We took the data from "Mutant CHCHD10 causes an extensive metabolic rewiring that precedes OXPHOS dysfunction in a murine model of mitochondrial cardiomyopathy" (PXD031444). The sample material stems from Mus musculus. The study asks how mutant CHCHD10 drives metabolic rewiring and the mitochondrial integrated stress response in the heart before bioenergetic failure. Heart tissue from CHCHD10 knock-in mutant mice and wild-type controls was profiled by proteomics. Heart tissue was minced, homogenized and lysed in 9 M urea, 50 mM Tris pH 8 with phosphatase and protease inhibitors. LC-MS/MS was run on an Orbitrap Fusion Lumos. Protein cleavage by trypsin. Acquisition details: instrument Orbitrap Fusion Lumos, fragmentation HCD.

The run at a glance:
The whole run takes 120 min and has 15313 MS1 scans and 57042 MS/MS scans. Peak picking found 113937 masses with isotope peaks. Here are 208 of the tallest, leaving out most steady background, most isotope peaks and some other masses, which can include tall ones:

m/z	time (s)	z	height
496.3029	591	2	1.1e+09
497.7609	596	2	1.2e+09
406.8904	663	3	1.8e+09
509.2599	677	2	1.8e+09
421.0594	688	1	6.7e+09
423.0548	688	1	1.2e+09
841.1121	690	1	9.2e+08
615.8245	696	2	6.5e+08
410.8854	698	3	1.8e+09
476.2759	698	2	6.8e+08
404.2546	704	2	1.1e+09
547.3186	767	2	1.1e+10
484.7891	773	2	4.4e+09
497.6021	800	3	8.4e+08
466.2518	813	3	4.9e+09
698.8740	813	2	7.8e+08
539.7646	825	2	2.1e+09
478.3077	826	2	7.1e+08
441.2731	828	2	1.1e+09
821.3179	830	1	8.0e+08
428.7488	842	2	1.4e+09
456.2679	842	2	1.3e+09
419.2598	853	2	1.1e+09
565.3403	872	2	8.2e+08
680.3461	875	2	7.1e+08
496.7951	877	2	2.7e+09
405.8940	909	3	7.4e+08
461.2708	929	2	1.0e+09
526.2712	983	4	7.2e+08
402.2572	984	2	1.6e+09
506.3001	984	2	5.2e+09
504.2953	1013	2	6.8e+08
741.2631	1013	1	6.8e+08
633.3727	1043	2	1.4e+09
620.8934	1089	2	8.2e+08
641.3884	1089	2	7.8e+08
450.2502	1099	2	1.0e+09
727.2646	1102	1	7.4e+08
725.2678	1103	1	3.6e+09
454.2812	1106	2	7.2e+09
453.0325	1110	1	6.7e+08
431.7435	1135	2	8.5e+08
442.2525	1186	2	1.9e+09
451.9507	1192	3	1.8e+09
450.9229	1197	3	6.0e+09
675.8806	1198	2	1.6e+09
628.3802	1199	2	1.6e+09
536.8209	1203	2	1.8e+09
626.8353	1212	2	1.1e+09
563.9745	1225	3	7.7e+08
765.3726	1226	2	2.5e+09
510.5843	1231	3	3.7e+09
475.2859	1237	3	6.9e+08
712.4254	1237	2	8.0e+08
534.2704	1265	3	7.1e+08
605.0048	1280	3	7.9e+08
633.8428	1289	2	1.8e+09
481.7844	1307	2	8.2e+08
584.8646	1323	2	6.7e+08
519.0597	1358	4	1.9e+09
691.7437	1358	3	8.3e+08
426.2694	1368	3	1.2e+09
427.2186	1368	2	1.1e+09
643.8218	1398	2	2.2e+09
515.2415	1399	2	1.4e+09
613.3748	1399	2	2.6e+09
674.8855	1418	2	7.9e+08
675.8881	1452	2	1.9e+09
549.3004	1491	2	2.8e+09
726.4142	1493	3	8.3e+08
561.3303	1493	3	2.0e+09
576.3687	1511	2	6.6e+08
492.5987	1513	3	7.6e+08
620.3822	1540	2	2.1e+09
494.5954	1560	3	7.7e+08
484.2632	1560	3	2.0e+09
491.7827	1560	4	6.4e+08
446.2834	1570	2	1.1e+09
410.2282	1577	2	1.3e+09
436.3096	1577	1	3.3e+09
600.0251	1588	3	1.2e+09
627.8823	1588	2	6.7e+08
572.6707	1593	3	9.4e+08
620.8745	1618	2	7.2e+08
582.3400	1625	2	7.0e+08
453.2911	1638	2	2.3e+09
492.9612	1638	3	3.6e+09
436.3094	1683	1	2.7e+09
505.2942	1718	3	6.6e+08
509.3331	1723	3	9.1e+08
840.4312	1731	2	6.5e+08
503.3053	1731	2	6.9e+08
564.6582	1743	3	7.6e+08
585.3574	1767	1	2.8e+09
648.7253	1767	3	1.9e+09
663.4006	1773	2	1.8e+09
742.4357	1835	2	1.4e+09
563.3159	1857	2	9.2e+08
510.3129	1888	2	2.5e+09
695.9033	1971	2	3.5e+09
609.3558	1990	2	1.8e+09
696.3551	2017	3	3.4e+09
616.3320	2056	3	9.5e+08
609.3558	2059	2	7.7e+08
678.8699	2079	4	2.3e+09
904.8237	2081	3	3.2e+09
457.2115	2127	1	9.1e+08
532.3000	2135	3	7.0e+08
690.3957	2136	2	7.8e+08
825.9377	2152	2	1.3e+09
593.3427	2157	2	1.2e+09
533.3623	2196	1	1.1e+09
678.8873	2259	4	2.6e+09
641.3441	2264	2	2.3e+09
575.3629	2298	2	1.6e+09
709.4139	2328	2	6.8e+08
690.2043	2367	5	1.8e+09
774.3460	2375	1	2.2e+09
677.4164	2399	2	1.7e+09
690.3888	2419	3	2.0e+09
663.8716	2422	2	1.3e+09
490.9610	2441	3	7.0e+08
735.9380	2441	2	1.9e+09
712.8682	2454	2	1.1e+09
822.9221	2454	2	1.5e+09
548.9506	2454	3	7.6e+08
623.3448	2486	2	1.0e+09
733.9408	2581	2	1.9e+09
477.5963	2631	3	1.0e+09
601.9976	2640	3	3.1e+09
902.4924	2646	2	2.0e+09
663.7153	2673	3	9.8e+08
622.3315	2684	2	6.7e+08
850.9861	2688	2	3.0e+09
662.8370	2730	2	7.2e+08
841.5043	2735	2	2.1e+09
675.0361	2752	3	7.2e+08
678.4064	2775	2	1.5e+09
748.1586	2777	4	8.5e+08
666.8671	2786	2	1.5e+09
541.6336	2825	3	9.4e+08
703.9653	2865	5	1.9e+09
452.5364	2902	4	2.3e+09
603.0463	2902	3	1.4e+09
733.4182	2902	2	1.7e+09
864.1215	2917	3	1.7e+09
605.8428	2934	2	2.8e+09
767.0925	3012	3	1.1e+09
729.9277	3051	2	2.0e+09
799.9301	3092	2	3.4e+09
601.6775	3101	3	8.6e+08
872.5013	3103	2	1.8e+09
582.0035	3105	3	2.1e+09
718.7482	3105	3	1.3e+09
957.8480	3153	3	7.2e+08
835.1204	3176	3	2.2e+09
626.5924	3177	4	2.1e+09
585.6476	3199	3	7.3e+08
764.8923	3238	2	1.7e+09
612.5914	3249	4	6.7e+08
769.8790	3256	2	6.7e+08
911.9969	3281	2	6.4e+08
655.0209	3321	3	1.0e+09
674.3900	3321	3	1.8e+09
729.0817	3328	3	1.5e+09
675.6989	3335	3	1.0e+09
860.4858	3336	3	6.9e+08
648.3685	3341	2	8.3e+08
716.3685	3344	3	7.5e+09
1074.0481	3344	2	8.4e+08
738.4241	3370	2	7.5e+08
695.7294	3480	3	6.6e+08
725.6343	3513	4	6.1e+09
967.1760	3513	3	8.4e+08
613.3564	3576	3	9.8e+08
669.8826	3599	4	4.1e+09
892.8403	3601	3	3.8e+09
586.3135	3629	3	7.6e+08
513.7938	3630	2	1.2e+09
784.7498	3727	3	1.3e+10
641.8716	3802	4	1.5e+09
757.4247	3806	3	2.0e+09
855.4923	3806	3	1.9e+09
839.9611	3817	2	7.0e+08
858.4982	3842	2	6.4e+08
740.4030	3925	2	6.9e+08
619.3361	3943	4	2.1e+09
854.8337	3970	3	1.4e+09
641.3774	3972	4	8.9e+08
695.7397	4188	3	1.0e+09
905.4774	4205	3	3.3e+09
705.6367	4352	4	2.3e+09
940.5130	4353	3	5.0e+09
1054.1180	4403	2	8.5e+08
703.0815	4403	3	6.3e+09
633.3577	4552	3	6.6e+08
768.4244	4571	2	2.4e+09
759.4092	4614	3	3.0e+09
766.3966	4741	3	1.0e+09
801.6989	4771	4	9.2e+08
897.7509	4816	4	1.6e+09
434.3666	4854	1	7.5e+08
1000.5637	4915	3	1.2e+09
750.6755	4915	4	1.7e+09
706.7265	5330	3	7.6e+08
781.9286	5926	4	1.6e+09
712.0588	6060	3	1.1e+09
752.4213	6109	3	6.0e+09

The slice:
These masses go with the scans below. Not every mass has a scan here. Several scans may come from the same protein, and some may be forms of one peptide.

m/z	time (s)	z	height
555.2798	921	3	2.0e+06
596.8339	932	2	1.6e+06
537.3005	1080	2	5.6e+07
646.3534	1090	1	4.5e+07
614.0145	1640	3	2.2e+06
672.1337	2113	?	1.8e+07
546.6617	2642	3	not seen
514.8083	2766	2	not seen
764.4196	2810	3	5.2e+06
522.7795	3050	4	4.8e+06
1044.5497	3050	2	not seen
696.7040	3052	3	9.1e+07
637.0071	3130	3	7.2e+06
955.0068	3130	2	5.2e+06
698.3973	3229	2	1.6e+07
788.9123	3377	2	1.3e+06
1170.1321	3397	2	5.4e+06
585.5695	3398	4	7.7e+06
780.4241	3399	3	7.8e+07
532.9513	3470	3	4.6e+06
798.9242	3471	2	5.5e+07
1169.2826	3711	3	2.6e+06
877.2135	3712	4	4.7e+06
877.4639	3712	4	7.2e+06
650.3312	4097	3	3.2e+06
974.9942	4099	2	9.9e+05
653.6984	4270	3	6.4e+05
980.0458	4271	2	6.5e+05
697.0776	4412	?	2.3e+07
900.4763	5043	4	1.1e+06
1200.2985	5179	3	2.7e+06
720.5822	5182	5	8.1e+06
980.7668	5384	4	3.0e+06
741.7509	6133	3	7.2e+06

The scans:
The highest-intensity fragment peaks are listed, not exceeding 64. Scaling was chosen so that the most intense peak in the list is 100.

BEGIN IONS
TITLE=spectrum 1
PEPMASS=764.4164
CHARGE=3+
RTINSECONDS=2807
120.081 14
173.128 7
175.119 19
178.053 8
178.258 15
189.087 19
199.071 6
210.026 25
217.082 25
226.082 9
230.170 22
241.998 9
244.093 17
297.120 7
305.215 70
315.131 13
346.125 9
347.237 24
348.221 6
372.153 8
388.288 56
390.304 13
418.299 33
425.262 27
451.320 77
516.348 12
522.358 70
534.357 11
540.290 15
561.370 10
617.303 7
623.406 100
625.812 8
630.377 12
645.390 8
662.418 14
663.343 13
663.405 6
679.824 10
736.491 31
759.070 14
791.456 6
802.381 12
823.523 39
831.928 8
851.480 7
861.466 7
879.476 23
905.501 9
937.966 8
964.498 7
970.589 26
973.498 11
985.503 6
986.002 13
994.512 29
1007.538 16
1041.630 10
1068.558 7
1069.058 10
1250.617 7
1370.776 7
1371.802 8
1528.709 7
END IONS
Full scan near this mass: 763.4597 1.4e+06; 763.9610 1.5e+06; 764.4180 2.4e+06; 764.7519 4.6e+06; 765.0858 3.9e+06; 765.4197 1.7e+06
Peptide call: SEETK(tmtpro)QNEAFSLTAK(tmtpro)
How sure: confident
Protein: Complement C3 (C3, P01027)
Fragment matches: 623.406 y(3); 451.320 y(1); 522.358 y(2); 305.215 tag ion; 823.523 y(5); 736.491 y(4); 970.589 y(6); 217.082 b(2); 879.476 b(5); 189.087 a(2); 244.093 internal NE; 1007.538 b(6); 662.418 internal TK(tmtpro)Q; 120.081 Imm-F; 315.131 internal NEA; 516.348 internal TK(tmtpro)-H2O; 534.357 internal TK(tmtpro); 561.370 internal K(tmtpro)Q; 1041.630 y(7); 226.082 internal NE-H2O; 346.125 b(3); 645.390 internal ETK(tmtpro)-H2O; 372.153 internal QNE; 625.812 b(8)^2+; 617.303 b(8)-NH3^2+; 861.466 b(5)-H2O; 297.120 internal NEA-H2O; 851.480 a(5); 1250.617 b(8); 663.405 internal ETK(tmtpro); 199.071 b(2)-H2O; 791.456 internal ETK(tmtpro)Q

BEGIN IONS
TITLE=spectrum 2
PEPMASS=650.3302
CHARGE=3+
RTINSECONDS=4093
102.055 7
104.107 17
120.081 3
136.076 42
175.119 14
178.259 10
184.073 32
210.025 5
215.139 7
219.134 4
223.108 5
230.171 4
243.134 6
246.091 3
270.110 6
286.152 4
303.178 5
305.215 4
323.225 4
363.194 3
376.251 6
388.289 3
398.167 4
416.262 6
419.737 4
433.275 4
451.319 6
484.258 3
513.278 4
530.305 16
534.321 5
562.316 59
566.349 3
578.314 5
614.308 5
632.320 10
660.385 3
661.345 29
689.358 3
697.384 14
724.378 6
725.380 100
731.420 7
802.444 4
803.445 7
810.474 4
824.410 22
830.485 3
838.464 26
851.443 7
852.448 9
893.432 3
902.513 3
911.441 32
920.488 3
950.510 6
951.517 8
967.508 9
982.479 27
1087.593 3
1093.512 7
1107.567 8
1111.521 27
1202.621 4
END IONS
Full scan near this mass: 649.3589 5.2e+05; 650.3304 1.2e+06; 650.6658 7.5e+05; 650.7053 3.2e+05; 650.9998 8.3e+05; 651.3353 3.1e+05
Peptide call: (tmtpro)-AGEYIEASYMNLQR
How sure: confident
Protein: Complement C3 (C3, P01027)
Fragment matches: 725.380 b(4); 562.316 b(3); 136.076 Imm-Y; 911.441 y(7); 661.345 y(5); 982.479 y(8); 1111.521 y(9); 838.464 b(5); 824.410 y(6); 530.305 y(4); 697.384 a(4); 175.119 y(1); 967.508 b(6); 1107.567 b(8)-H2O; 102.055 Imm-E; 1093.512 y(9)-H2O; 215.139 internal IE-CO; 376.251 b(1); 416.262 y(3); 243.134 internal IE; 303.178 y(2); 534.321 a(3); 513.278 y(4)-NH3; 305.215 tag ion; 433.275 b(2); 810.474 a(5); 286.152 y(2)-NH3; 893.432 y(7)-H2O; 246.091 internal MN

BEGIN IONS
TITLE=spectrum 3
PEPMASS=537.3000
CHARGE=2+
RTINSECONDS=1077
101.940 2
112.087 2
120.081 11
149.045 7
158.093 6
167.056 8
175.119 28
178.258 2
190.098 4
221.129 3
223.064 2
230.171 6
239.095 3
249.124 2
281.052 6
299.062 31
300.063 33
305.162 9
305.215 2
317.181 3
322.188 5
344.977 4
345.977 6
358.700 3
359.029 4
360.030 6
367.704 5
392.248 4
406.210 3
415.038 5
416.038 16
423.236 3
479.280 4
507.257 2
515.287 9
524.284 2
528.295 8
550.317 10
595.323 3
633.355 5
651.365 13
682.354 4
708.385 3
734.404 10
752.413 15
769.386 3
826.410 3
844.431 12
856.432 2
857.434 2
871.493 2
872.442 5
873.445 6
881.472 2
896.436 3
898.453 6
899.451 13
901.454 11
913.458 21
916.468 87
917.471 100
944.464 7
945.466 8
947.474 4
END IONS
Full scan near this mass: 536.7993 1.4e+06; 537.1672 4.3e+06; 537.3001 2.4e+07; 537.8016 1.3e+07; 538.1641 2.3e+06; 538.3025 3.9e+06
Peptide call: (tmtpro)-SSATTFR
How sure: confident
Protein: Complement C3 (C3, P01027)
Fragment matches: 175.119 y(1); 752.413 b(5); 651.365 b(4); 120.081 Imm-F; 550.317 b(3); 734.404 b(5)-H2O; 305.162 y(2)-NH3; 528.295 p-H2O^2+; 158.093 y(1)-NH3; 633.355 b(4)-H2O; 322.188 y(2); 682.354 y(6); 392.248 b(1); 479.280 b(2); 406.210 y(3)-NH3; 595.323 y(5); 423.236 y(3); 881.472 b(6)-H2O; 524.284 y(4); 112.087 Imm-R-NH3; 305.215 tag ion; 507.257 y(4)-NH3

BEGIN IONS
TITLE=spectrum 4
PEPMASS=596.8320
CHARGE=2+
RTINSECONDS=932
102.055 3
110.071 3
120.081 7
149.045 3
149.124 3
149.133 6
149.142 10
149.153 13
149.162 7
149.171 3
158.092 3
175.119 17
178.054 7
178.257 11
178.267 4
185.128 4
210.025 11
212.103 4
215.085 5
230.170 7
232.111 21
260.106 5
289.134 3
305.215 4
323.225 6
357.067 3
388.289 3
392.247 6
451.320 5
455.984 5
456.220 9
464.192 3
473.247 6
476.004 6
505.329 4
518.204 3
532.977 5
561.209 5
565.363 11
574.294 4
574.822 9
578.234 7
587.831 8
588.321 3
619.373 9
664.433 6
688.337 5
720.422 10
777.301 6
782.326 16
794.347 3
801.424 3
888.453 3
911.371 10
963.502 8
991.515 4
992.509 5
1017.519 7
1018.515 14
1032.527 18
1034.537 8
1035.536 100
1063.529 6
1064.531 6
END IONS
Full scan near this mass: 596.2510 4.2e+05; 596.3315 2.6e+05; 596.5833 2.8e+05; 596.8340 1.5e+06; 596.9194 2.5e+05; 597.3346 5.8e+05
Peptide call: (tmtpro)-SINTPNSR
How sure: fairly confident
Protein: Complement C3 (C3, P01027)
Fragment matches: 175.119 y(1); 720.422 b(4); 456.220 y(4)-NH3; 619.373 b(3); 587.831 p-H2O^2+; 392.247 b(1); 473.247 y(4); 688.337 y(6); 574.294 y(5); 505.329 b(2); 305.215 tag ion; 801.424 y(7); 588.321 p-NH3^2+; 158.092 y(1)-NH3

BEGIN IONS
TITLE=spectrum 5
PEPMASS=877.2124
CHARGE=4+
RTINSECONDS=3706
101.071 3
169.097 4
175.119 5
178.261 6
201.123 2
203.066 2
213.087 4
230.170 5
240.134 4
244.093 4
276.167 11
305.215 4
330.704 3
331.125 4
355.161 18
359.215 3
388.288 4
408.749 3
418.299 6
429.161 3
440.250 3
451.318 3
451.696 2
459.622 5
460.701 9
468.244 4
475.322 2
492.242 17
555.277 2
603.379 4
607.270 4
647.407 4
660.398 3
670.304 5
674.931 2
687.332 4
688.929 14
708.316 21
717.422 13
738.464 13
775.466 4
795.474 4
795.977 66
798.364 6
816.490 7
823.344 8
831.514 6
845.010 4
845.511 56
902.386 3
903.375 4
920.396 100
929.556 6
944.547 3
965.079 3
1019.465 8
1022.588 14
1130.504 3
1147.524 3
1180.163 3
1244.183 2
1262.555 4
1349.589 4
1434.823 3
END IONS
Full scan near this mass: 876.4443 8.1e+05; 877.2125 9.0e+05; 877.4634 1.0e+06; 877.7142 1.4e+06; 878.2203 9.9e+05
Peptide call: (tmtpro)-LGQGGVQK(tmtpro)VDVPAADLSDQVPDTDSETR
How sure: confident
Protein: Complement C3 (C3, P01027)
Fragment matches: 920.396 y(8); 795.977 b(10)^2+; 845.511 b(11)^2+; 708.316 y(6); 355.161 internal PAAD; 492.242 y(4); 688.929 b(8)^2+; 1022.588 b(15)^2+; 738.464 b(9)^2+; 717.422 b(5); 276.167 y(2); 460.701 y(8)^2+; 823.344 y(7); 1019.465 y(9); 816.490 b(6); 929.556 b(13)^2+; 418.299 b(1); 175.119 y(1); 169.097 internal PA; 1262.555 y(11); 775.466 internal QK(tmtpro)VD; 240.134 internal PAA; 1349.589 y(12); 305.215 tag ion; 603.379 b(3); 903.375 y(8)-NH3; 468.244 internal PAADL; 213.087 internal PD; 607.270 y(5); 647.407 internal K(tmtpro)VD; 244.093 internal DQ; 331.125 internal SDQ; 1180.163 b(18)^2+; 944.547 b(7); 101.071 Imm-Q; 902.386 y(8)-H2O; 1147.524 y(10); 660.398 b(4); 429.161 internal PDTD; 1130.504 y(10)-NH3; 965.079 b(14)^2+; 201.123 internal LS; 1244.183 b(19)^2+; 555.277 internal PAADLS; 203.066 internal SD; 475.322 b(2); 451.696 y(8)-H2O^2+

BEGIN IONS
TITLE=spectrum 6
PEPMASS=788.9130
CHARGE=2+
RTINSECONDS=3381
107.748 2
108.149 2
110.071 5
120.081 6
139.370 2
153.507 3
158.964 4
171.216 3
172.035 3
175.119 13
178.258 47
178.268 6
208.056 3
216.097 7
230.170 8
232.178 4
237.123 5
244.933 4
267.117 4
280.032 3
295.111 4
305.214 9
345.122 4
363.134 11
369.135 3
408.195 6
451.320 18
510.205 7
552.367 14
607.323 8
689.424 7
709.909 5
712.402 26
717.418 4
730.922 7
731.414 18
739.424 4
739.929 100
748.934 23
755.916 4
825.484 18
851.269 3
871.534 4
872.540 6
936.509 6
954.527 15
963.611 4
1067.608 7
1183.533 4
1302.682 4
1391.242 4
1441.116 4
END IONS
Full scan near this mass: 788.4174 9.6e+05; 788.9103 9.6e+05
Peptide call: NTM(ox)FLEIC(cam)TK(tmtpro)
How sure: fairly confident
Protein: Complement C3 (C3, P01027)
Fragment matches: 712.402 y(3); 451.320 y(1); 825.484 y(4); 954.527 y(5); 552.367 y(2); 363.134 b(3); 305.214 tag ion; 216.097 b(2); 510.205 b(4); 1067.608 y(6); 120.081 Imm-F; 408.195 internal M(ox)FL; 936.509 y(5)-H2O; 345.122 b(3)-H2O

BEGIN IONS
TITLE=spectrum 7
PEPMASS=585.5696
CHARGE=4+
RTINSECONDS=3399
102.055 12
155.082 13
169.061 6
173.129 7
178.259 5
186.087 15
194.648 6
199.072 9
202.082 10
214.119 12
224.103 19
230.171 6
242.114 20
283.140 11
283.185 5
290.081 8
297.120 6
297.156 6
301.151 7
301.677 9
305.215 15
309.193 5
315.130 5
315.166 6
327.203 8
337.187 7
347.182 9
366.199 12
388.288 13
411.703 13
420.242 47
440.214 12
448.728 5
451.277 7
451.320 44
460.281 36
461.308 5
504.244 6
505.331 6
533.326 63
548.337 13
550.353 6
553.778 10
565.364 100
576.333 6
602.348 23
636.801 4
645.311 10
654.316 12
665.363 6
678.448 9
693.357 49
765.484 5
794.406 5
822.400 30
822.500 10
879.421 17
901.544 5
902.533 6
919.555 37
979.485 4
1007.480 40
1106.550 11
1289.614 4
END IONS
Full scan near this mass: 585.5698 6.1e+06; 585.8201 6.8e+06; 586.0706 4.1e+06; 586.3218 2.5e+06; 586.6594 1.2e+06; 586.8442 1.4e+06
Peptide call: (tmtpro)-DIC(cam)EGQVNSLPGSINK(tmtpro)
How sure: confident
Protein: Complement C3 (C3, P01027)
Fragment matches: 565.364 y(2); 533.326 b(2); 693.357 b(3); 420.242 b(1); 451.320 y(1); 1007.480 b(6); 919.555 y(6); 460.281 y(6)^2+; 822.400 b(4); 242.114 internal PGS; 224.103 internal PGS-H2O; 879.421 b(5); 186.087 internal GQ; 305.215 tag ion; 548.337 y(2)-NH3; 155.082 internal PG; 102.055 Imm-E; 214.119 internal VN; 283.140 internal VNS-H2O; 1106.550 b(7); 822.500 y(5); 202.082 internal NS; 678.448 y(3); 290.081 internal C(cam)E; 451.277 y(6)-H2O^2+; 301.151 internal VNS; 297.120 internal EGQ-H2O; 902.533 y(6)-NH3; 505.331 a(2); 297.156 internal NSL-H2O; 315.166 internal NSL; 665.363 a(3); 794.406 a(4); 901.544 y(6)-H2O; 765.484 y(4); 315.130 internal EGQ; 283.185 y(2)^2+; 1289.614 b(9)-H2O; 979.485 a(6)

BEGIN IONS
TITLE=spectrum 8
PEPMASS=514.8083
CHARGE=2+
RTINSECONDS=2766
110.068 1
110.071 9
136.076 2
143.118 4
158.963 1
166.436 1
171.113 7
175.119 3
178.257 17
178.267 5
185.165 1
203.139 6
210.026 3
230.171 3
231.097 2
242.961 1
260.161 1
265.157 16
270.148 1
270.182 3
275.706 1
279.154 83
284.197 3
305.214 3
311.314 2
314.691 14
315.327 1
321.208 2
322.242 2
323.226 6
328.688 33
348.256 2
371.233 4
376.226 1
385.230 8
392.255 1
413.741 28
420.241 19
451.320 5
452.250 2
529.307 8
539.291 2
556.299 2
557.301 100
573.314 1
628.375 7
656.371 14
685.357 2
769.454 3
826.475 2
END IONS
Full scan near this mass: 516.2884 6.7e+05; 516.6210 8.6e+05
Peptide call: (tmtpro)-DHVLGLA
How sure: fairly confident
Protein: Complement C3 (C3, P01027)
Fragment matches: 557.301 b(2); 413.741 b(5)^2+; 420.241 b(1); 656.371 b(3); 110.071 Imm-H; 385.230 b(4)^2+; 529.307 a(2); 628.375 a(3); 171.113 internal LG; 203.139 y(2); 143.118 internal LG-CO; 305.214 tag ion; 769.454 b(4); 270.182 internal VLG; 284.197 internal LGL; 826.475 b(5); 539.291 b(2)-H2O; 260.161 y(3); 376.226 b(4)-H2O^2+

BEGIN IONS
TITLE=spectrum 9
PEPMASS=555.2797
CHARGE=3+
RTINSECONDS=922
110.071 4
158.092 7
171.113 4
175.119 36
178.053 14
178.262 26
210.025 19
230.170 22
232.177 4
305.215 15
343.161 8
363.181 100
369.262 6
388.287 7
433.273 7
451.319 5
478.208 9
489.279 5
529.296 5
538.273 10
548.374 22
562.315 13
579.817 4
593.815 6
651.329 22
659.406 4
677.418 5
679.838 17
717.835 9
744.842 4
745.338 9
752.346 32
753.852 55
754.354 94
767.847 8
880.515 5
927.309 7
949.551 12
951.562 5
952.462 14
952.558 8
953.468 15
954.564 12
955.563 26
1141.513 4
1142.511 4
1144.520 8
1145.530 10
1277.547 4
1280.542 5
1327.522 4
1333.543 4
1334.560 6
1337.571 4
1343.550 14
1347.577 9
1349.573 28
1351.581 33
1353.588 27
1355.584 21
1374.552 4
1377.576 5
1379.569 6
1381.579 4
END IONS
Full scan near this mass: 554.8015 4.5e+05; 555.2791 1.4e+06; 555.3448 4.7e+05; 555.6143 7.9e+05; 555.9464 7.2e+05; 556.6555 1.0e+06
Peptide call: (tmtpro)-K(tmtpro)C(cam)C(cam)EDGMR
How sure: confident
Protein: Complement C3 (C3, P01027)
Fragment matches: 363.181 y(3); 175.119 y(1); 651.329 b(5)^2+; 679.838 b(6)^2+; 305.215 tag ion; 478.208 y(4); 927.309 y(7); 158.092 y(1)-NH3; 369.262 b(1)^2+; 593.815 b(4)^2+; 880.515 b(2)-NH3; 529.296 b(3)^2+

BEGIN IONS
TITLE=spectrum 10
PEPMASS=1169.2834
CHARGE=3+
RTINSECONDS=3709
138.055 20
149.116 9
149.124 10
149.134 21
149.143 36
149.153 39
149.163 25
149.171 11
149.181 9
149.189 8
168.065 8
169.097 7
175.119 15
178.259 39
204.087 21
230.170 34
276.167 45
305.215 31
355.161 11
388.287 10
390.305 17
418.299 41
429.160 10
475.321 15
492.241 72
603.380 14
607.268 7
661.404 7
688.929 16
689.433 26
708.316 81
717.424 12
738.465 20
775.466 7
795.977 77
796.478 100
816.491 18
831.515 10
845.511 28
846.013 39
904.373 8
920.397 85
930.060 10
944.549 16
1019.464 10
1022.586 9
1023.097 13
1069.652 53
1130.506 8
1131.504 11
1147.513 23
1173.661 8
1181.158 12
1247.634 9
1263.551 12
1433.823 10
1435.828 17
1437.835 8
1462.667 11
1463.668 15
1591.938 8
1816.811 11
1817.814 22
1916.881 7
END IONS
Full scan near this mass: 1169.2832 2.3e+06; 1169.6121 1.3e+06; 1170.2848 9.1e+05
The same neutral mass as scan 5, in a different charge state and at about the same time. Recurring here: scan 5's y(1), y(2), y(4), y(5), y(6), y(8), y(9) and y(10).
Peptide call: (tmtpro)-LGQGGVQK(tmtpro)VDVPAADLSDQVPDTDSETR
How sure: confident
Protein: Complement C3 (C3, P01027)
Fragment matches: 796.478 b(10)^2+ isotope; 920.397 y(8); 708.316 y(6); 795.977 b(10)^2+; 492.241 y(4); 276.167 y(2); 418.299 b(1); 846.013 b(11)^2+ isotope; 305.215 tag ion; 845.511 b(11)^2+; 1147.513 y(10); 1817.814 y(17) isotope; 738.465 b(9)^2+; 816.491 b(6); 390.305 a(1); 688.929 b(8)^2+; 944.549 b(7); 1463.668 y(13) isotope; 475.321 b(2); 175.119 y(1); 603.380 b(3); 717.424 b(5); 1462.667 y(13); 1816.811 y(17); 355.161 internal PAAD; 1019.464 y(9); 429.160 internal PDTD; 1022.586 b(15)^2+; 1130.506 y(10)-NH3; 607.268 y(5); 775.466 internal QK(tmtpro)VD; 169.097 internal PA

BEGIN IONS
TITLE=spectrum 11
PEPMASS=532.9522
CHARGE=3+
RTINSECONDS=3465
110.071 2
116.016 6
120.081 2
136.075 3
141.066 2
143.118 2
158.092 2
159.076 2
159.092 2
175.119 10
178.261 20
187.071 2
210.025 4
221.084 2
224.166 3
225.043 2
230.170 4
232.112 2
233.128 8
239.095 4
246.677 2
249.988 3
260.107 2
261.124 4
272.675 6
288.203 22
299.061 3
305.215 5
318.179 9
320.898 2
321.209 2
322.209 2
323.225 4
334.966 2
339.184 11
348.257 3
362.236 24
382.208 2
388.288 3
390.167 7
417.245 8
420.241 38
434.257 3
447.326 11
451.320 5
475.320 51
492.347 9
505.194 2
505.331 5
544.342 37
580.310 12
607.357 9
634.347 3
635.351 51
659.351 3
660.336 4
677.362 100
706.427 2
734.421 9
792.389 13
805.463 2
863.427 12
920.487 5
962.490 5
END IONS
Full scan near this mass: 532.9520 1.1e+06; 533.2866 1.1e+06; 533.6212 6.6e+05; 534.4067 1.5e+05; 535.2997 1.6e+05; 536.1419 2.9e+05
Peptide call: (tmtpro)-GIC(cam)VADPYEIR
How sure: confident
Protein: Complement C3 (C3, P01027)
Fragment matches: 677.362 y(5); 635.351 b(3); 475.320 b(2); 362.236 b(1); 288.203 y(2); 792.389 y(6); 580.310 y(4); 863.427 y(7); 339.184 y(5)^2+; 447.326 a(2); 175.119 y(1); 607.357 a(3); 734.421 b(4); 233.128 internal PY-CO; 417.245 y(3); 390.167 internal PYE; 920.487 b(6); 962.490 y(8); 305.215 tag ion; 261.124 internal PY; 660.336 y(5)-NH3; 136.075 Imm-Y; 659.351 y(5)-H2O; 158.092 y(1)-NH3; 805.463 b(5); 260.107 internal C(cam)V; 159.076 internal AD-CO; 232.112 internal C(cam)V-CO; 187.071 internal AD; 706.427 a(4); 505.194 internal DPYE

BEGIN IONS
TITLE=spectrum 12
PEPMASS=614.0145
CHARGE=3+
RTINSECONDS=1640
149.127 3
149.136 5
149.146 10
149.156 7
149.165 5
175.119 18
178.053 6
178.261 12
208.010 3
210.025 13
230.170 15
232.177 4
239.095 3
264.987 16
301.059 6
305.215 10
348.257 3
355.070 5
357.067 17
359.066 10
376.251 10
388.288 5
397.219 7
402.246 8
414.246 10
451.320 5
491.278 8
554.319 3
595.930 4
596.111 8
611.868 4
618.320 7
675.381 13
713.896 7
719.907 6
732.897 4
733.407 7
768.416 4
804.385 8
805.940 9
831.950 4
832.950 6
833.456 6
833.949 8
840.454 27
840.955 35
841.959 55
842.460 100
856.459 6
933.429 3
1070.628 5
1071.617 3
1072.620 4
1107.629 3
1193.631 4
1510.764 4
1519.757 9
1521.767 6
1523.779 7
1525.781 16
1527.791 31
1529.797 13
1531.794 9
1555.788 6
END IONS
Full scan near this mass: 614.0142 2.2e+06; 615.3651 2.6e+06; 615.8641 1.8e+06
Peptide call: (tmtpro)-ADLEC(cam)TK(tmtpro)PAAR
How sure: fairly confident
Protein: Complement C3 (C3, P01027)
Fragment matches: 175.119 y(1); 675.381 y(9)^2+; 414.246 y(4); 305.215 tag ion; 376.251 b(1); 491.278 b(2); 713.896 b(7)^2+; 733.407 b(4); 397.219 y(4)-NH3; 833.456 b(10)^2+; 732.897 y(10)^2+; 554.319 y(7)^2+; 1107.629 y(7); 348.257 a(1)

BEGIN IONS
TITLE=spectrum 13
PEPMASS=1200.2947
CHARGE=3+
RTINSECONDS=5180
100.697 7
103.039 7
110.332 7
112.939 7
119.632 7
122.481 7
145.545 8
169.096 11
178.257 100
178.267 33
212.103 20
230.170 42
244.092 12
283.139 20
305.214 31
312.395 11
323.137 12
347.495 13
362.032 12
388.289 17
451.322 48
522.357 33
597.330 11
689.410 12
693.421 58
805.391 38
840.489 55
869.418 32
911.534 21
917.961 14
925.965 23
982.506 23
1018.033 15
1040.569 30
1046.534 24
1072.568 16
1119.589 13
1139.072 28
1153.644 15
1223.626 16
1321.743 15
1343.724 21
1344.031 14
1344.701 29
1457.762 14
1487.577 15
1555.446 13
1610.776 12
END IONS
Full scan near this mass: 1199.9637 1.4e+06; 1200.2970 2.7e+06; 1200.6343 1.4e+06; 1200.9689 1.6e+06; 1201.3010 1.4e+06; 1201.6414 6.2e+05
Peptide call: EESGK(tmtpro)MQGTLEDQIISANPLLEAFGNAK(tmtpro)
How sure: fairly confident
Protein: Myosin-8 (Myh8, P13542)
Fragment matches: 693.421 y(4); 840.489 y(5); 451.322 y(1); 805.391 b(12)^2+; 522.357 y(2); 869.418 b(13)^2+; 305.214 tag ion; 1040.569 y(7); 1344.701 b(22)^2+; 982.506 b(15)^2+; 925.965 b(14)^2+; 911.534 y(6); 283.139 internal ANP; 212.103 internal NP; 1223.626 b(20)^2+; 1153.644 y(8); 244.092 internal DQ

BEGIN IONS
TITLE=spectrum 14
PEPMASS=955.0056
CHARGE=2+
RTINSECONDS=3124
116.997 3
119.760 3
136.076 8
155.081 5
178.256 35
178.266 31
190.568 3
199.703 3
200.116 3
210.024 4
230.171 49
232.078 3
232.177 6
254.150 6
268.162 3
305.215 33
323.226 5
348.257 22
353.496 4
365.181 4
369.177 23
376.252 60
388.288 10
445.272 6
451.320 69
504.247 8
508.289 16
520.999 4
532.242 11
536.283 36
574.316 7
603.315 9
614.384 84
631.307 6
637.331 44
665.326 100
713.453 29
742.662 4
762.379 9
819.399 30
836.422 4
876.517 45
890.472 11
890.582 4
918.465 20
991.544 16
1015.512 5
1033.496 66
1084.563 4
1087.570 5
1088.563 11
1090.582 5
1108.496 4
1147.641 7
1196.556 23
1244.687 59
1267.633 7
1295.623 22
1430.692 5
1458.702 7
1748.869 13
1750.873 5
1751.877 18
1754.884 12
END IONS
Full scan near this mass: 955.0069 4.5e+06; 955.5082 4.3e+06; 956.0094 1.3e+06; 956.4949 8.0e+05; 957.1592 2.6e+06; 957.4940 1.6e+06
Peptide call: (tmtpro)-AC(cam)EPGVDYVYK(tmtpro)
How sure: confident
Protein: Complement C3 (C3, P01027)
Fragment matches: 665.326 b(3); 614.384 y(2); 451.320 y(1); 1033.496 b(7); 376.252 b(1); 1244.687 y(8); 876.517 y(4); 637.331 a(3); 536.283 b(2); 305.215 tag ion; 819.399 b(5); 713.453 y(3); 369.177 internal PGVD; 1196.556 b(8); 348.257 a(1); 1295.623 b(9); 918.465 b(6); 508.289 a(2); 991.544 y(5); 532.242 internal PGVDY; 890.472 a(6); 762.379 b(4); 136.076 Imm-Y; 1458.702 b(10); 574.316 y(7)^2+; 1267.633 a(9); 1147.641 y(7); 631.307 internal PGVDYV; 254.150 internal PGV; 155.081 internal PG; 1430.692 a(10)

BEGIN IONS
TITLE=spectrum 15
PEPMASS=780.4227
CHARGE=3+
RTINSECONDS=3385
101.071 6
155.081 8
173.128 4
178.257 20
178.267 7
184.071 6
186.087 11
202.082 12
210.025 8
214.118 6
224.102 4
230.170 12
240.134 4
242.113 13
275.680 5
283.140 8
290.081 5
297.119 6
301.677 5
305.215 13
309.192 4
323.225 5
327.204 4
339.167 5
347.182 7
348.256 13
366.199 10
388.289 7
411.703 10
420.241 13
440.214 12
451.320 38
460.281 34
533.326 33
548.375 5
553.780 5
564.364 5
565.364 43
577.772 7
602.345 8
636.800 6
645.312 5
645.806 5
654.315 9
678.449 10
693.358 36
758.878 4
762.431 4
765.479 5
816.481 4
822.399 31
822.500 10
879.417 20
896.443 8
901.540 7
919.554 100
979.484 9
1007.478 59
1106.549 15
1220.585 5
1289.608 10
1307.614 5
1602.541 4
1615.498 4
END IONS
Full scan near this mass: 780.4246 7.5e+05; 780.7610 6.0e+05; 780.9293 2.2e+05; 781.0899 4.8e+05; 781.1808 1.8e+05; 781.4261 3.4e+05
The same neutral mass as scan 7, at another charge and at about the same time. Shared peaks include scan 7's b(7), y(1), y(2), y(3), y(4), y(5), y(6) and y(6)^2+.
Peptide call: (tmtpro)-DIC(cam)EGQVNSLPGSINK(tmtpro)
How sure: confident
Protein: Complement C3 (C3, P01027)
Fragment matches: 919.554 y(6); 1007.478 b(6); 565.364 y(2); 451.320 y(1); 693.358 b(3); 460.281 y(6)^2+; 533.326 b(2); 822.399 b(4); 879.417 b(5); 1106.549 b(7); 242.113 internal PGS; 420.241 b(1); 305.215 tag ion; 202.082 internal NS; 186.087 internal GQ; 1289.608 b(9)-H2O; 678.449 y(3); 822.500 y(5); 979.484 a(6); 155.081 internal PG; 901.540 y(6)-H2O; 214.118 internal VN; 101.071 Imm-Q; 184.071 internal NS-H2O; 765.479 y(4); 290.081 internal C(cam)E; 1220.585 b(8); 1307.614 b(9); 224.102 internal PGS-H2O

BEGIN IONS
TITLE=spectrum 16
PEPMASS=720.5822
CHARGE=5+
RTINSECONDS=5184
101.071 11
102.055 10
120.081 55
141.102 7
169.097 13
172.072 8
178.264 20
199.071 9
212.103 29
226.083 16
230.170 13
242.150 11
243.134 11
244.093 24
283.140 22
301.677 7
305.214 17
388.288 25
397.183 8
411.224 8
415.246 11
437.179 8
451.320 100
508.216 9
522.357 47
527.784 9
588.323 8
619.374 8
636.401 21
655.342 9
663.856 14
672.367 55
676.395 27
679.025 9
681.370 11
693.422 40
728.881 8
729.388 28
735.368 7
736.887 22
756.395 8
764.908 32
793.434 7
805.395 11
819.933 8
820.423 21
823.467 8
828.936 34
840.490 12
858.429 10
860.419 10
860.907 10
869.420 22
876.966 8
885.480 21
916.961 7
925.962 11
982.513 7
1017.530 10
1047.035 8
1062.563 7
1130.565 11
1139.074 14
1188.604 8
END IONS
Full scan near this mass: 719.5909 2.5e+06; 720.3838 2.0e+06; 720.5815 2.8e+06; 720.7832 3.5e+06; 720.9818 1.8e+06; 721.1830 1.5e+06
Same neutral mass as scan 13, at another charge and at about the same time. Recurring here: scan 13's b(12)^2+, b(13)^2+, b(14)^2+, y(1), y(2), y(4) and y(5).
Peptide call: EESGK(tmtpro)MQGTLEDQIISANPLLEAFGNAK(tmtpro)
How sure: fairly confident
Protein: Myosin-8 (Myh8, P13542)
Fragment matches: 451.320 y(1); 120.081 Imm-F; 522.357 y(2); 693.422 y(4); 676.395 y(4)-NH3; 869.420 b(13)^2+; 283.140 internal ANP; 636.401 y(3); 305.214 tag ion; 840.490 y(5); 925.962 b(14)^2+; 805.395 b(12)^2+; 101.071 Imm-Q; 860.419 b(13)-H2O^2+; 102.055 a(1); 860.907 b(13)-NH3^2+; 619.374 y(3)-NH3; 823.467 y(5)-NH3; 916.961 b(14)-H2O^2+

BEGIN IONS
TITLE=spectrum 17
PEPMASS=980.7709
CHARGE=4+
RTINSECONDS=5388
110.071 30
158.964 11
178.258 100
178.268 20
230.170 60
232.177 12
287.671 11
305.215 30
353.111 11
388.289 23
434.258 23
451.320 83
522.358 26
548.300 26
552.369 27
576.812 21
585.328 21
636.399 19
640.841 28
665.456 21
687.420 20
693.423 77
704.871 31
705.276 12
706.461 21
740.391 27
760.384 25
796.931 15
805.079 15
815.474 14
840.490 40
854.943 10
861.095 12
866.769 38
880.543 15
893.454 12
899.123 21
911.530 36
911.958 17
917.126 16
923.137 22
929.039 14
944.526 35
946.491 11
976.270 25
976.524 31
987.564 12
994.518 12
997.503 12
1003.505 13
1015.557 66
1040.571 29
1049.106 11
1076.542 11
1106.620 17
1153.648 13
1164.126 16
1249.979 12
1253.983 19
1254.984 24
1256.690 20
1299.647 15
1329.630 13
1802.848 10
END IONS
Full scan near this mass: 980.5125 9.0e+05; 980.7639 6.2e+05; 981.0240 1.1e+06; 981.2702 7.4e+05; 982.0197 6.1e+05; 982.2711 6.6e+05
Peptide call: (tmtpro)-EESGK(tmtpro)M(ox)QGTLEDQIISAN(deam)PLLEAFGNAK(tmtpro)
How sure: tentative
Other possibilities: (tmtpro)-EESGK(tmtpro)M(ox)QGTLEDQIISANPLLEAFGNAK(tmtpro) selected as M+1 (doubtful); (tmtpro)-EESGK(tmtpro)M(ox)Q(deam)GTLEDQIISANPLLEAFGNAK(tmtpro) (doubtful); (tmtpro)-EESGK(tmtpro)M(ox)QGTLEDQ(deam)IISANPLLEAFGNAK(tmtpro) (doubtful)
A deamidated peptide is hard to tell from a heavier isotope of the unmodified one.
Protein: Myosin-8 (Myh8, P13542)
Fragment matches (first sequence): 451.320 y(1); 693.423 y(4); 840.490 y(5); 911.530 y(6); 976.524 p-NH3^4+; 305.215 tag ion; 1040.571 y(7); 522.358 y(2); 976.270 p-H2O^4+; 434.258 b(1); 636.399 y(3); 1153.648 y(8)

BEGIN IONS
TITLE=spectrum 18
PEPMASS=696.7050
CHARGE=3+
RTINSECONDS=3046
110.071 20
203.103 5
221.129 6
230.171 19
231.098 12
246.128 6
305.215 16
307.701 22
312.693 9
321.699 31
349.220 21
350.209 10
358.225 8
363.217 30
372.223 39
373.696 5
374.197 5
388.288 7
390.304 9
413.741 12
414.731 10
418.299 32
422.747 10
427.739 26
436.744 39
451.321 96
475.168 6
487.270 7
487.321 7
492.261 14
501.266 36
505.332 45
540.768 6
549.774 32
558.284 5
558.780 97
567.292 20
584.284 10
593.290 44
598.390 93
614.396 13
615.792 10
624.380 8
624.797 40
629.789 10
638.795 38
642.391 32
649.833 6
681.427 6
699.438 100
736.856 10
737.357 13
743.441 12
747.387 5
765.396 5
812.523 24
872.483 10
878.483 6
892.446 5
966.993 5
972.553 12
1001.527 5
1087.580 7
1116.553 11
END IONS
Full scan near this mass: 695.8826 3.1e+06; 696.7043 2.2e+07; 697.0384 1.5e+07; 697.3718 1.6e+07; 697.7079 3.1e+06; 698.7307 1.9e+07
Peptide call: (tmtpro)-ISHTEEDC(cam)LTFK(tmtpro)
How sure: confident
Protein: Complement C3 (C3, P01027)
Fragment matches: 699.438 y(3); 558.780 b(7)^2+; 451.321 y(1); 598.390 y(2); 505.332 b(2); 372.223 b(4)^2+; 436.744 b(5)^2+; 638.795 b(8)^2+; 501.266 b(6)^2+; 642.391 b(3); 418.299 b(1); 549.774 b(7)-H2O^2+; 321.699 b(3)^2+; 363.217 b(4)-H2O^2+; 427.739 b(5)-H2O^2+; 812.523 y(4); 110.071 Imm-H; 305.215 tag ion; 492.261 b(6)-H2O^2+; 614.396 a(3); 737.357 b(10)-H2O^2+ isotope; 743.441 b(4); 231.098 internal TE; 972.553 y(5); 1116.553 b(7); 736.856 b(10)-H2O^2+; 629.789 b(8)-H2O^2+; 872.483 b(5); 390.304 a(1); 312.693 b(3)-H2O^2+; 624.380 b(3)-H2O; 1087.580 y(6); 487.321 b(2)-H2O; 475.168 internal TEED; 681.427 y(3)-H2O; 1001.527 b(6); 203.103 internal TE-CO

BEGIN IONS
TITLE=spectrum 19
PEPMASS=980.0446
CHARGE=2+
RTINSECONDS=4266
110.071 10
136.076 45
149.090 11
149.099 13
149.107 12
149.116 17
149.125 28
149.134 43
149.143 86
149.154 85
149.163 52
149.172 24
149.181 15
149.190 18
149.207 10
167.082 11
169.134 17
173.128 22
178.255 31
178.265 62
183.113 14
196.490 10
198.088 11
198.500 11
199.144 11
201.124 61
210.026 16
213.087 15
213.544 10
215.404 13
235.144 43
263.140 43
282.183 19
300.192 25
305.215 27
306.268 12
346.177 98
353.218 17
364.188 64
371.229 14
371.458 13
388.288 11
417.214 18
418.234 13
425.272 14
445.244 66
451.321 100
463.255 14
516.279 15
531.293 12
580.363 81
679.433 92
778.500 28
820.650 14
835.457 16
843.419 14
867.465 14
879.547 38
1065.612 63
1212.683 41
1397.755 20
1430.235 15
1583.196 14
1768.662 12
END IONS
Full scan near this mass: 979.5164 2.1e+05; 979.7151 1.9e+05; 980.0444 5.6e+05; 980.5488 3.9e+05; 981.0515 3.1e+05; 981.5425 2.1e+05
Peptide call: YVTVVANFGETVVEK(tmtpro)
How sure: confident
Protein: Complement C3 (C3, P01027)
Fragment matches: 451.321 y(1); 346.177 b(3)-H2O; 679.433 y(3); 580.363 y(2); 445.244 b(4)-H2O; 364.188 b(3); 1065.612 y(7); 201.124 internal VT; 136.076 Imm-Y; 235.144 a(2); 263.140 b(2); 1212.683 y(8); 879.547 y(5); 778.500 y(4); 305.215 tag ion; 300.192 internal VTV; 173.128 internal VT-CO; 1397.755 y(10); 282.183 internal VTV-H2O; 183.113 internal VT-H2O; 371.229 internal TVVA; 463.255 b(4); 199.144 internal VV

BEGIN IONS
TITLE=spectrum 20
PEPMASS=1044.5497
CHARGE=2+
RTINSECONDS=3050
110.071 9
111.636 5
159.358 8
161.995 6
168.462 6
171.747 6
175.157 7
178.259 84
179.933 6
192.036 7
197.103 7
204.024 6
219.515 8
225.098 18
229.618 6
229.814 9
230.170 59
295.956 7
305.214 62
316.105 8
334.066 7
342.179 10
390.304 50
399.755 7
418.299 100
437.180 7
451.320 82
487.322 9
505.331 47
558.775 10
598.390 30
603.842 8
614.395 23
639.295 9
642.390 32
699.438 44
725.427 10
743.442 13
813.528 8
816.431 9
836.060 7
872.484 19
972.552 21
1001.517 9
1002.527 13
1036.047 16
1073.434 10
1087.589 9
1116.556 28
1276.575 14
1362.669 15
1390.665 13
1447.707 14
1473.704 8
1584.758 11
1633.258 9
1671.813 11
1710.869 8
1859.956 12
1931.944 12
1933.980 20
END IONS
The same neutral mass as scan 18, at another charge and at about the same time. Shared peaks include scan 18's b(6), b(7), b(7)^2+, y(1), y(2), y(3), y(5) and y(6).
Peptide call: (tmtpro)-ISHTEEDC(cam)LTFK(tmtpro)
How sure: confident
Protein: Complement C3 (C3, P01027)
Fragment matches: 418.299 b(1); 451.320 y(1); 305.214 tag ion; 390.304 a(1); 505.331 b(2); 699.438 y(3); 642.390 b(3); 598.390 y(2); 1116.556 b(7); 614.395 a(3); 972.552 y(5); 872.484 b(5); 225.098 internal SH; 1036.047 p-NH3^2+; 1276.575 b(8); 743.442 b(4); 725.427 b(4)-H2O; 558.775 b(7)^2+; 487.322 b(2)-H2O; 1087.589 y(6); 110.071 Imm-H; 1001.517 b(6); 197.103 internal SH-CO

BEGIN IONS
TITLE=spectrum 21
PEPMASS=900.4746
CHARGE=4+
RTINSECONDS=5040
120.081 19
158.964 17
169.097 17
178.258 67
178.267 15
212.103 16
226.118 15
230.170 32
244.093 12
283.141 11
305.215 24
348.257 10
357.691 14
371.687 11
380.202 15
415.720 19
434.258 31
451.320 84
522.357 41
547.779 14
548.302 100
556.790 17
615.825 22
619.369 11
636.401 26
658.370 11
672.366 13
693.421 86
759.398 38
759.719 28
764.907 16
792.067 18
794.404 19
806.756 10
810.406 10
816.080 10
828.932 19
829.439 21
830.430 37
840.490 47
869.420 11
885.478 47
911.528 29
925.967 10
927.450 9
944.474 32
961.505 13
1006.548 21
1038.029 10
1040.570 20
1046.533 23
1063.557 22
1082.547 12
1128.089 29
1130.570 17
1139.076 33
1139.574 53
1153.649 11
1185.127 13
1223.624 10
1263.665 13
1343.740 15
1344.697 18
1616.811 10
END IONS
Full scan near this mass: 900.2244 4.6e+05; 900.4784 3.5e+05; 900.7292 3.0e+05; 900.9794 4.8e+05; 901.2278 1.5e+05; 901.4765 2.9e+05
The same neutral mass as scan 16, at another charge, but 2 min earlier. The peaks in common include scan 16's b(13)^2+, b(14)^2+, y(1), y(2), y(3), y(4) and y(5).
Peptide call: EESGK(tmtpro)MQGTLEDQIISANPLLEAFGNAK(tmtpro)
How sure: fairly confident
Protein: Myosin-8 (Myh8, P13542)
Fragment matches: 693.421 y(4); 451.320 y(1); 840.490 y(5); 522.357 y(2); 911.528 y(6); 636.401 y(3); 305.215 tag ion; 1040.570 y(7); 120.081 Imm-F; 1344.697 b(22)^2+; 547.779 b(7)^2+; 283.141 internal ANP; 869.420 b(13)^2+; 1153.649 y(8); 619.369 y(3)-NH3; 925.967 b(14)^2+; 1223.624 b(20)^2+

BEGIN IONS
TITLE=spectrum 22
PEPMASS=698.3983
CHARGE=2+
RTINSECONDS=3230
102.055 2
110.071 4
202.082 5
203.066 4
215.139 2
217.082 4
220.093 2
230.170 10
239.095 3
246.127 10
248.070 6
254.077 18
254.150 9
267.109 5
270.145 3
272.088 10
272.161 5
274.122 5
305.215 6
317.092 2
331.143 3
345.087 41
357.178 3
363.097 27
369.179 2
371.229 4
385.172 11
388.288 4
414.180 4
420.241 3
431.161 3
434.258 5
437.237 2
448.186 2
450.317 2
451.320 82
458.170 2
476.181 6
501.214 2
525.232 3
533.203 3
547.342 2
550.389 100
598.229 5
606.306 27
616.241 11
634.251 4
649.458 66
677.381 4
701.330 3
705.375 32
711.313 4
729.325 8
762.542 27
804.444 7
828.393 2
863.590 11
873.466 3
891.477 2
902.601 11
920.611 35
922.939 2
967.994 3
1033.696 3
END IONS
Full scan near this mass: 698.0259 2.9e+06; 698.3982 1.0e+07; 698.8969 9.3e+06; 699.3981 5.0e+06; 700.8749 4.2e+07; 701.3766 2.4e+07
Peptide call: DSC(cam)IGTLVVK(tmtpro)
How sure: confident
Protein: Complement C3 (C3, P01027)
Fragment matches: 550.389 y(2); 451.320 y(1); 649.458 y(3); 345.087 b(3)-H2O; 920.611 y(6); 363.097 b(3); 762.542 y(4); 863.590 y(5); 902.601 y(6)-H2O; 616.241 b(6)-H2O; 246.127 internal C(cam)I-CO; 254.150 internal IGT-H2O; 729.325 b(7)-H2O; 476.181 b(4); 305.215 tag ion; 248.070 internal SC(cam); 274.122 internal C(cam)I; 272.161 internal IGT; 634.251 b(6); 371.229 internal GTLV; 203.066 b(2); 1033.696 y(7); 331.143 internal C(cam)IG; 533.203 b(5); 828.393 b(8)-H2O; 448.186 a(4); 458.170 b(4)-H2O; 215.139 internal TL

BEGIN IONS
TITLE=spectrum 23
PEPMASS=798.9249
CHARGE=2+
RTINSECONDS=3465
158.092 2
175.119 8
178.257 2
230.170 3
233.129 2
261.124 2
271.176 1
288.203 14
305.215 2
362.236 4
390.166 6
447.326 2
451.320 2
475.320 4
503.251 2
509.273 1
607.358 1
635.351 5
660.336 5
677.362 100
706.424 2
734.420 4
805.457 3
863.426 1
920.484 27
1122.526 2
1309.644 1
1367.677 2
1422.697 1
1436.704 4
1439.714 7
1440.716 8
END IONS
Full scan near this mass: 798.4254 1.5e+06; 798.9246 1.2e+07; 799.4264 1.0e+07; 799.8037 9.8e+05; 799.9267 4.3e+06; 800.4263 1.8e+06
Same neutral mass as scan 11, at another charge and at about the same time. The peaks in common include that scan's b(3), b(4), b(5), b(6), y(1), y(2), y(5) and y(7).
Peptide call: (tmtpro)-GIC(cam)VADPYEIR
How sure: confident
Protein: Complement C3 (C3, P01027)
Fragment matches: 677.362 y(5); 920.484 b(6); 288.203 y(2); 175.119 y(1); 390.166 internal PYE; 635.351 b(3); 660.336 y(5)-NH3; 362.236 b(1); 475.320 b(2); 734.420 b(4); 805.457 b(5); 261.124 internal PY; 447.326 a(2); 233.129 internal PY-CO; 305.215 tag ion; 1122.526 y(9); 158.092 y(1)-NH3; 503.251 internal PYEI; 706.424 a(4); 271.176 y(2)-NH3; 1309.644 b(9); 863.426 y(7); 607.358 a(3)

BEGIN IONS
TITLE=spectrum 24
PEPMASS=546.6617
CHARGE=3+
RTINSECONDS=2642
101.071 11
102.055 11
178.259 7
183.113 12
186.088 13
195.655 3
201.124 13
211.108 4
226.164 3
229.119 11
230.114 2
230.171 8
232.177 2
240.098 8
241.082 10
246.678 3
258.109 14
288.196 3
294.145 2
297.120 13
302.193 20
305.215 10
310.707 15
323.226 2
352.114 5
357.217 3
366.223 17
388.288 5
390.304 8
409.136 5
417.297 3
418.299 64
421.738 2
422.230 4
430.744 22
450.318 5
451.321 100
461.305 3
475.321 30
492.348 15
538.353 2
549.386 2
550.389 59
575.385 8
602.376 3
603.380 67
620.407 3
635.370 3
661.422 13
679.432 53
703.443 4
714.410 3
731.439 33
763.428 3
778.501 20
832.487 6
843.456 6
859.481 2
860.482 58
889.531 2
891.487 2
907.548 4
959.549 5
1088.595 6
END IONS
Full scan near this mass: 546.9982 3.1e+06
Peptide call: (tmtpro)-IGQQEVEVK(tmtpro)
How sure: confident
Protein: Complement C3 (C3, P01027)
Fragment matches: 451.321 y(1); 603.380 b(3); 418.299 b(1); 550.389 y(2); 860.482 b(5); 679.432 y(3); 731.439 b(4); 475.321 b(2); 778.501 y(4); 258.109 internal QE; 661.422 y(3)-H2O; 201.124 internal EV-CO; 186.088 internal GQ; 101.071 Imm-Q; 229.119 internal EV; 102.055 Imm-E; 305.215 tag ion; 240.098 internal QE-H2O; 575.385 a(3); 390.304 a(1); 1088.595 b(7); 843.456 b(5)-NH3; 832.487 a(5); 959.549 b(6); 211.108 internal EV-H2O; 907.548 y(5); 703.443 a(4); 714.410 b(4)-NH3; 226.164 y(1)^2+; 230.114 internal QE-CO; 889.531 y(5)-H2O

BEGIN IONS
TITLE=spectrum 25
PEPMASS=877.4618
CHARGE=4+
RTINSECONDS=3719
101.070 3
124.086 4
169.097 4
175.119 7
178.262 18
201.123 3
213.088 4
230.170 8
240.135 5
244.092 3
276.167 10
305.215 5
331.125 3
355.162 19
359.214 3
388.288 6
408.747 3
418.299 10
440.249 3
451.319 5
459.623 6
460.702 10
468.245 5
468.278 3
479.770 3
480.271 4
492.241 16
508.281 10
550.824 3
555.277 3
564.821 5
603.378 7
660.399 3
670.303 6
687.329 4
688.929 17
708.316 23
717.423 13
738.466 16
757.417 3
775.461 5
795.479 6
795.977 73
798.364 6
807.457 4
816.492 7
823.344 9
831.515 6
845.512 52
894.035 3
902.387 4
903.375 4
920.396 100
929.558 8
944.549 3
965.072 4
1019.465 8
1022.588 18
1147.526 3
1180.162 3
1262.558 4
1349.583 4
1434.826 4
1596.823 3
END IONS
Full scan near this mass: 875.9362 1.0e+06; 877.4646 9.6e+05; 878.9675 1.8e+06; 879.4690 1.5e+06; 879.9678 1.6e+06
Peptide call: (tmtpro)-LGQGGVQK(tmtpro)VDVPAADLSDQVPDTDSETR selected as M+1
How sure: confident
Protein: Complement C3 (C3, P01027)
Fragment matches: 920.396 y(8); 795.977 b(10)^2+; 845.512 b(11)^2+; 708.316 y(6); 355.162 internal PAAD; 1022.588 b(15)^2+; 688.929 b(8)^2+; 492.241 y(4); 738.466 b(9)^2+; 717.423 b(5); 460.702 y(8)^2+; 276.167 y(2); 418.299 b(1); 823.344 y(7); 1019.465 y(9); 929.558 b(13)^2+; 816.492 b(6); 175.119 y(1); 603.378 b(3); 775.461 internal QK(tmtpro)VD; 305.215 tag ion; 240.135 internal PAA; 468.245 internal PAADL; 169.097 internal PA; 213.088 internal PD; 903.375 y(8)-NH3; 965.072 b(14)^2+; 902.387 y(8)-H2O; 1262.558 y(11); 1349.583 y(12); 1180.162 b(18)^2+; 660.399 b(4); 1147.526 y(10); 944.549 b(7); 331.125 internal SDQ; 201.123 internal LS; 101.070 Imm-Q; 244.092 internal DQ; 894.035 b(12)^2+; 555.277 internal PAADLS

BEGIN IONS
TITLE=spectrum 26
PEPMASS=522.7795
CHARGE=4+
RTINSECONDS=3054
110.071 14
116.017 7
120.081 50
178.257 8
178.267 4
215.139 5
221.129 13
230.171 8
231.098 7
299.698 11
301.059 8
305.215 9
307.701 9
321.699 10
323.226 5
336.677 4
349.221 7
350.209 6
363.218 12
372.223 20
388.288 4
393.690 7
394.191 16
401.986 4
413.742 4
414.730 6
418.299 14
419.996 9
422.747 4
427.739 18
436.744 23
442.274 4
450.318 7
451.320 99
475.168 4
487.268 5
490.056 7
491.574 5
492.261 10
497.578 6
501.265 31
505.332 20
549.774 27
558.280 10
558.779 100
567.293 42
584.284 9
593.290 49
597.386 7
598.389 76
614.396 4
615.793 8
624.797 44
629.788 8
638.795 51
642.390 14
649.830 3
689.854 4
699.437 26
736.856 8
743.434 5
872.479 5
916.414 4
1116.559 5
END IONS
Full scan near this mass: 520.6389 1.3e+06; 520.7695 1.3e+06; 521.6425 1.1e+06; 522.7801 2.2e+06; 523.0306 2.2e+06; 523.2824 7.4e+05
Same neutral mass as scan 20, in a different charge state and at about the same time. Shared peaks include scan 20's b(3), b(4), b(5), b(7), b(7)^2+, y(1), y(2) and y(3).
Peptide call: (tmtpro)-ISHTEEDC(cam)LTFK(tmtpro)
How sure: confident
Protein: Complement C3 (C3, P01027)
Fragment matches: 558.779 b(7)^2+; 451.320 y(1); 598.389 y(2); 638.795 b(8)^2+; 120.081 Imm-F; 501.265 b(6)^2+; 549.774 b(7)-H2O^2+; 699.437 y(3); 436.744 b(5)^2+; 372.223 b(4)^2+; 505.332 b(2); 427.739 b(5)-H2O^2+; 418.299 b(1); 110.071 Imm-H; 642.390 b(3); 363.218 b(4)-H2O^2+; 299.698 y(2)^2+; 321.699 b(3)^2+; 492.261 b(6)-H2O^2+; 305.215 tag ion; 736.856 b(10)-H2O^2+; 629.788 b(8)-H2O^2+; 231.098 internal TE; 743.434 b(4); 1116.559 b(7); 215.139 internal LT; 872.479 b(5); 614.396 a(3); 475.168 internal TEED

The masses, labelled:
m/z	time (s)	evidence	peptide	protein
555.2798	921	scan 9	(tmtpro)-K(tmtpro)C(cam)C(cam)EDGMR	C3
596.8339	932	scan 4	(tmtpro)-SINTPNSR	C3
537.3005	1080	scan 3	(tmtpro)-SSATTFR	C3
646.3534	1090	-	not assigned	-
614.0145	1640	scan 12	(tmtpro)-ADLEC(cam)TK(tmtpro)PAAR	C3
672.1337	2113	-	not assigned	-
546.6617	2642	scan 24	(tmtpro)-IGQQEVEVK(tmtpro)	C3
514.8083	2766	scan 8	(tmtpro)-DHVLGLA	C3
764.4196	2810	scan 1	SEETK(tmtpro)QNEAFSLTAK(tmtpro)	C3
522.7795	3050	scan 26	(tmtpro)-ISHTEEDC(cam)LTFK(tmtpro)	C3
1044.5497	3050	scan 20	(tmtpro)-ISHTEEDC(cam)LTFK(tmtpro)	C3
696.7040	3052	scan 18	(tmtpro)-ISHTEEDC(cam)LTFK(tmtpro)	C3
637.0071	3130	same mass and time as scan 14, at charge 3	(tmtpro)-AC(cam)EPGVDYVYK(tmtpro)	C3
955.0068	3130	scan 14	(tmtpro)-AC(cam)EPGVDYVYK(tmtpro)	C3
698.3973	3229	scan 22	DSC(cam)IGTLVVK(tmtpro)	C3
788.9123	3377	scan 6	NTM(ox)FLEIC(cam)TK(tmtpro)	C3
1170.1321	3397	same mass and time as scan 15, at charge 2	(tmtpro)-DIC(cam)EGQVNSLPGSINK(tmtpro)	C3
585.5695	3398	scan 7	(tmtpro)-DIC(cam)EGQVNSLPGSINK(tmtpro)	C3
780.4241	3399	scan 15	(tmtpro)-DIC(cam)EGQVNSLPGSINK(tmtpro)	C3
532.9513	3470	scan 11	(tmtpro)-GIC(cam)VADPYEIR	C3
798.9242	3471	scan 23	(tmtpro)-GIC(cam)VADPYEIR	C3
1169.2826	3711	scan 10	(tmtpro)-LGQGGVQK(tmtpro)VDVPAADLSDQVPDTDSETR	C3
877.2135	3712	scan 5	(tmtpro)-LGQGGVQK(tmtpro)VDVPAADLSDQVPDTDSETR	C3
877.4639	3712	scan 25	(tmtpro)-LGQGGVQK(tmtpro)VDVPAADLSDQVPDTDSETR selected as M+1	C3
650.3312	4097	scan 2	(tmtpro)-AGEYIEASYMNLQR	C3
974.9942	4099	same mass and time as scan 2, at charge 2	(tmtpro)-AGEYIEASYMNLQR	C3
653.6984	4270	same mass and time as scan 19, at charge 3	YVTVVANFGETVVEK(tmtpro)	C3
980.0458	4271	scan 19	YVTVVANFGETVVEK(tmtpro)	C3
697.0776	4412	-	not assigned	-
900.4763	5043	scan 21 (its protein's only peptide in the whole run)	EESGK(tmtpro)MQGTLEDQIISANPLLEAFGNAK(tmtpro)	Myh8 (rests on one peptide)
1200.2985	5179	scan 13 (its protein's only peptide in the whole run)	EESGK(tmtpro)MQGTLEDQIISANPLLEAFGNAK(tmtpro)	Myh8 (rests on one peptide)
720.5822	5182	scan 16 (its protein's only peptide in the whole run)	EESGK(tmtpro)MQGTLEDQIISANPLLEAFGNAK(tmtpro)	Myh8 (rests on one peptide)
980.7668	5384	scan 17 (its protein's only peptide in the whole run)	(tmtpro)-EESGK(tmtpro)M(ox)QGTLEDQIISAN(deam)PLLEAFGNAK(tmtpro) (uncertain)	Myh8 (rests on one peptide)
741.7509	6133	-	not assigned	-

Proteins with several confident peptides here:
- Scans 1, 2, 3, 4, 5, 6, 7, 8, 9, 10, 11, 12, 14, 15, 18, 19, 20, 22, 23, 24, 25 and 26: 16 peptides of Complement C3 (C3, P01027). These scans cover residues 106-120, 410-417, 557-566, 657-667, 692-699, 741-747, 814-824, 905-913, 952-979, 1156-1185, 1304-1310, 1321-1335, 1382-1391, 1451-1462 and 1536-1546 of its 1663 residues.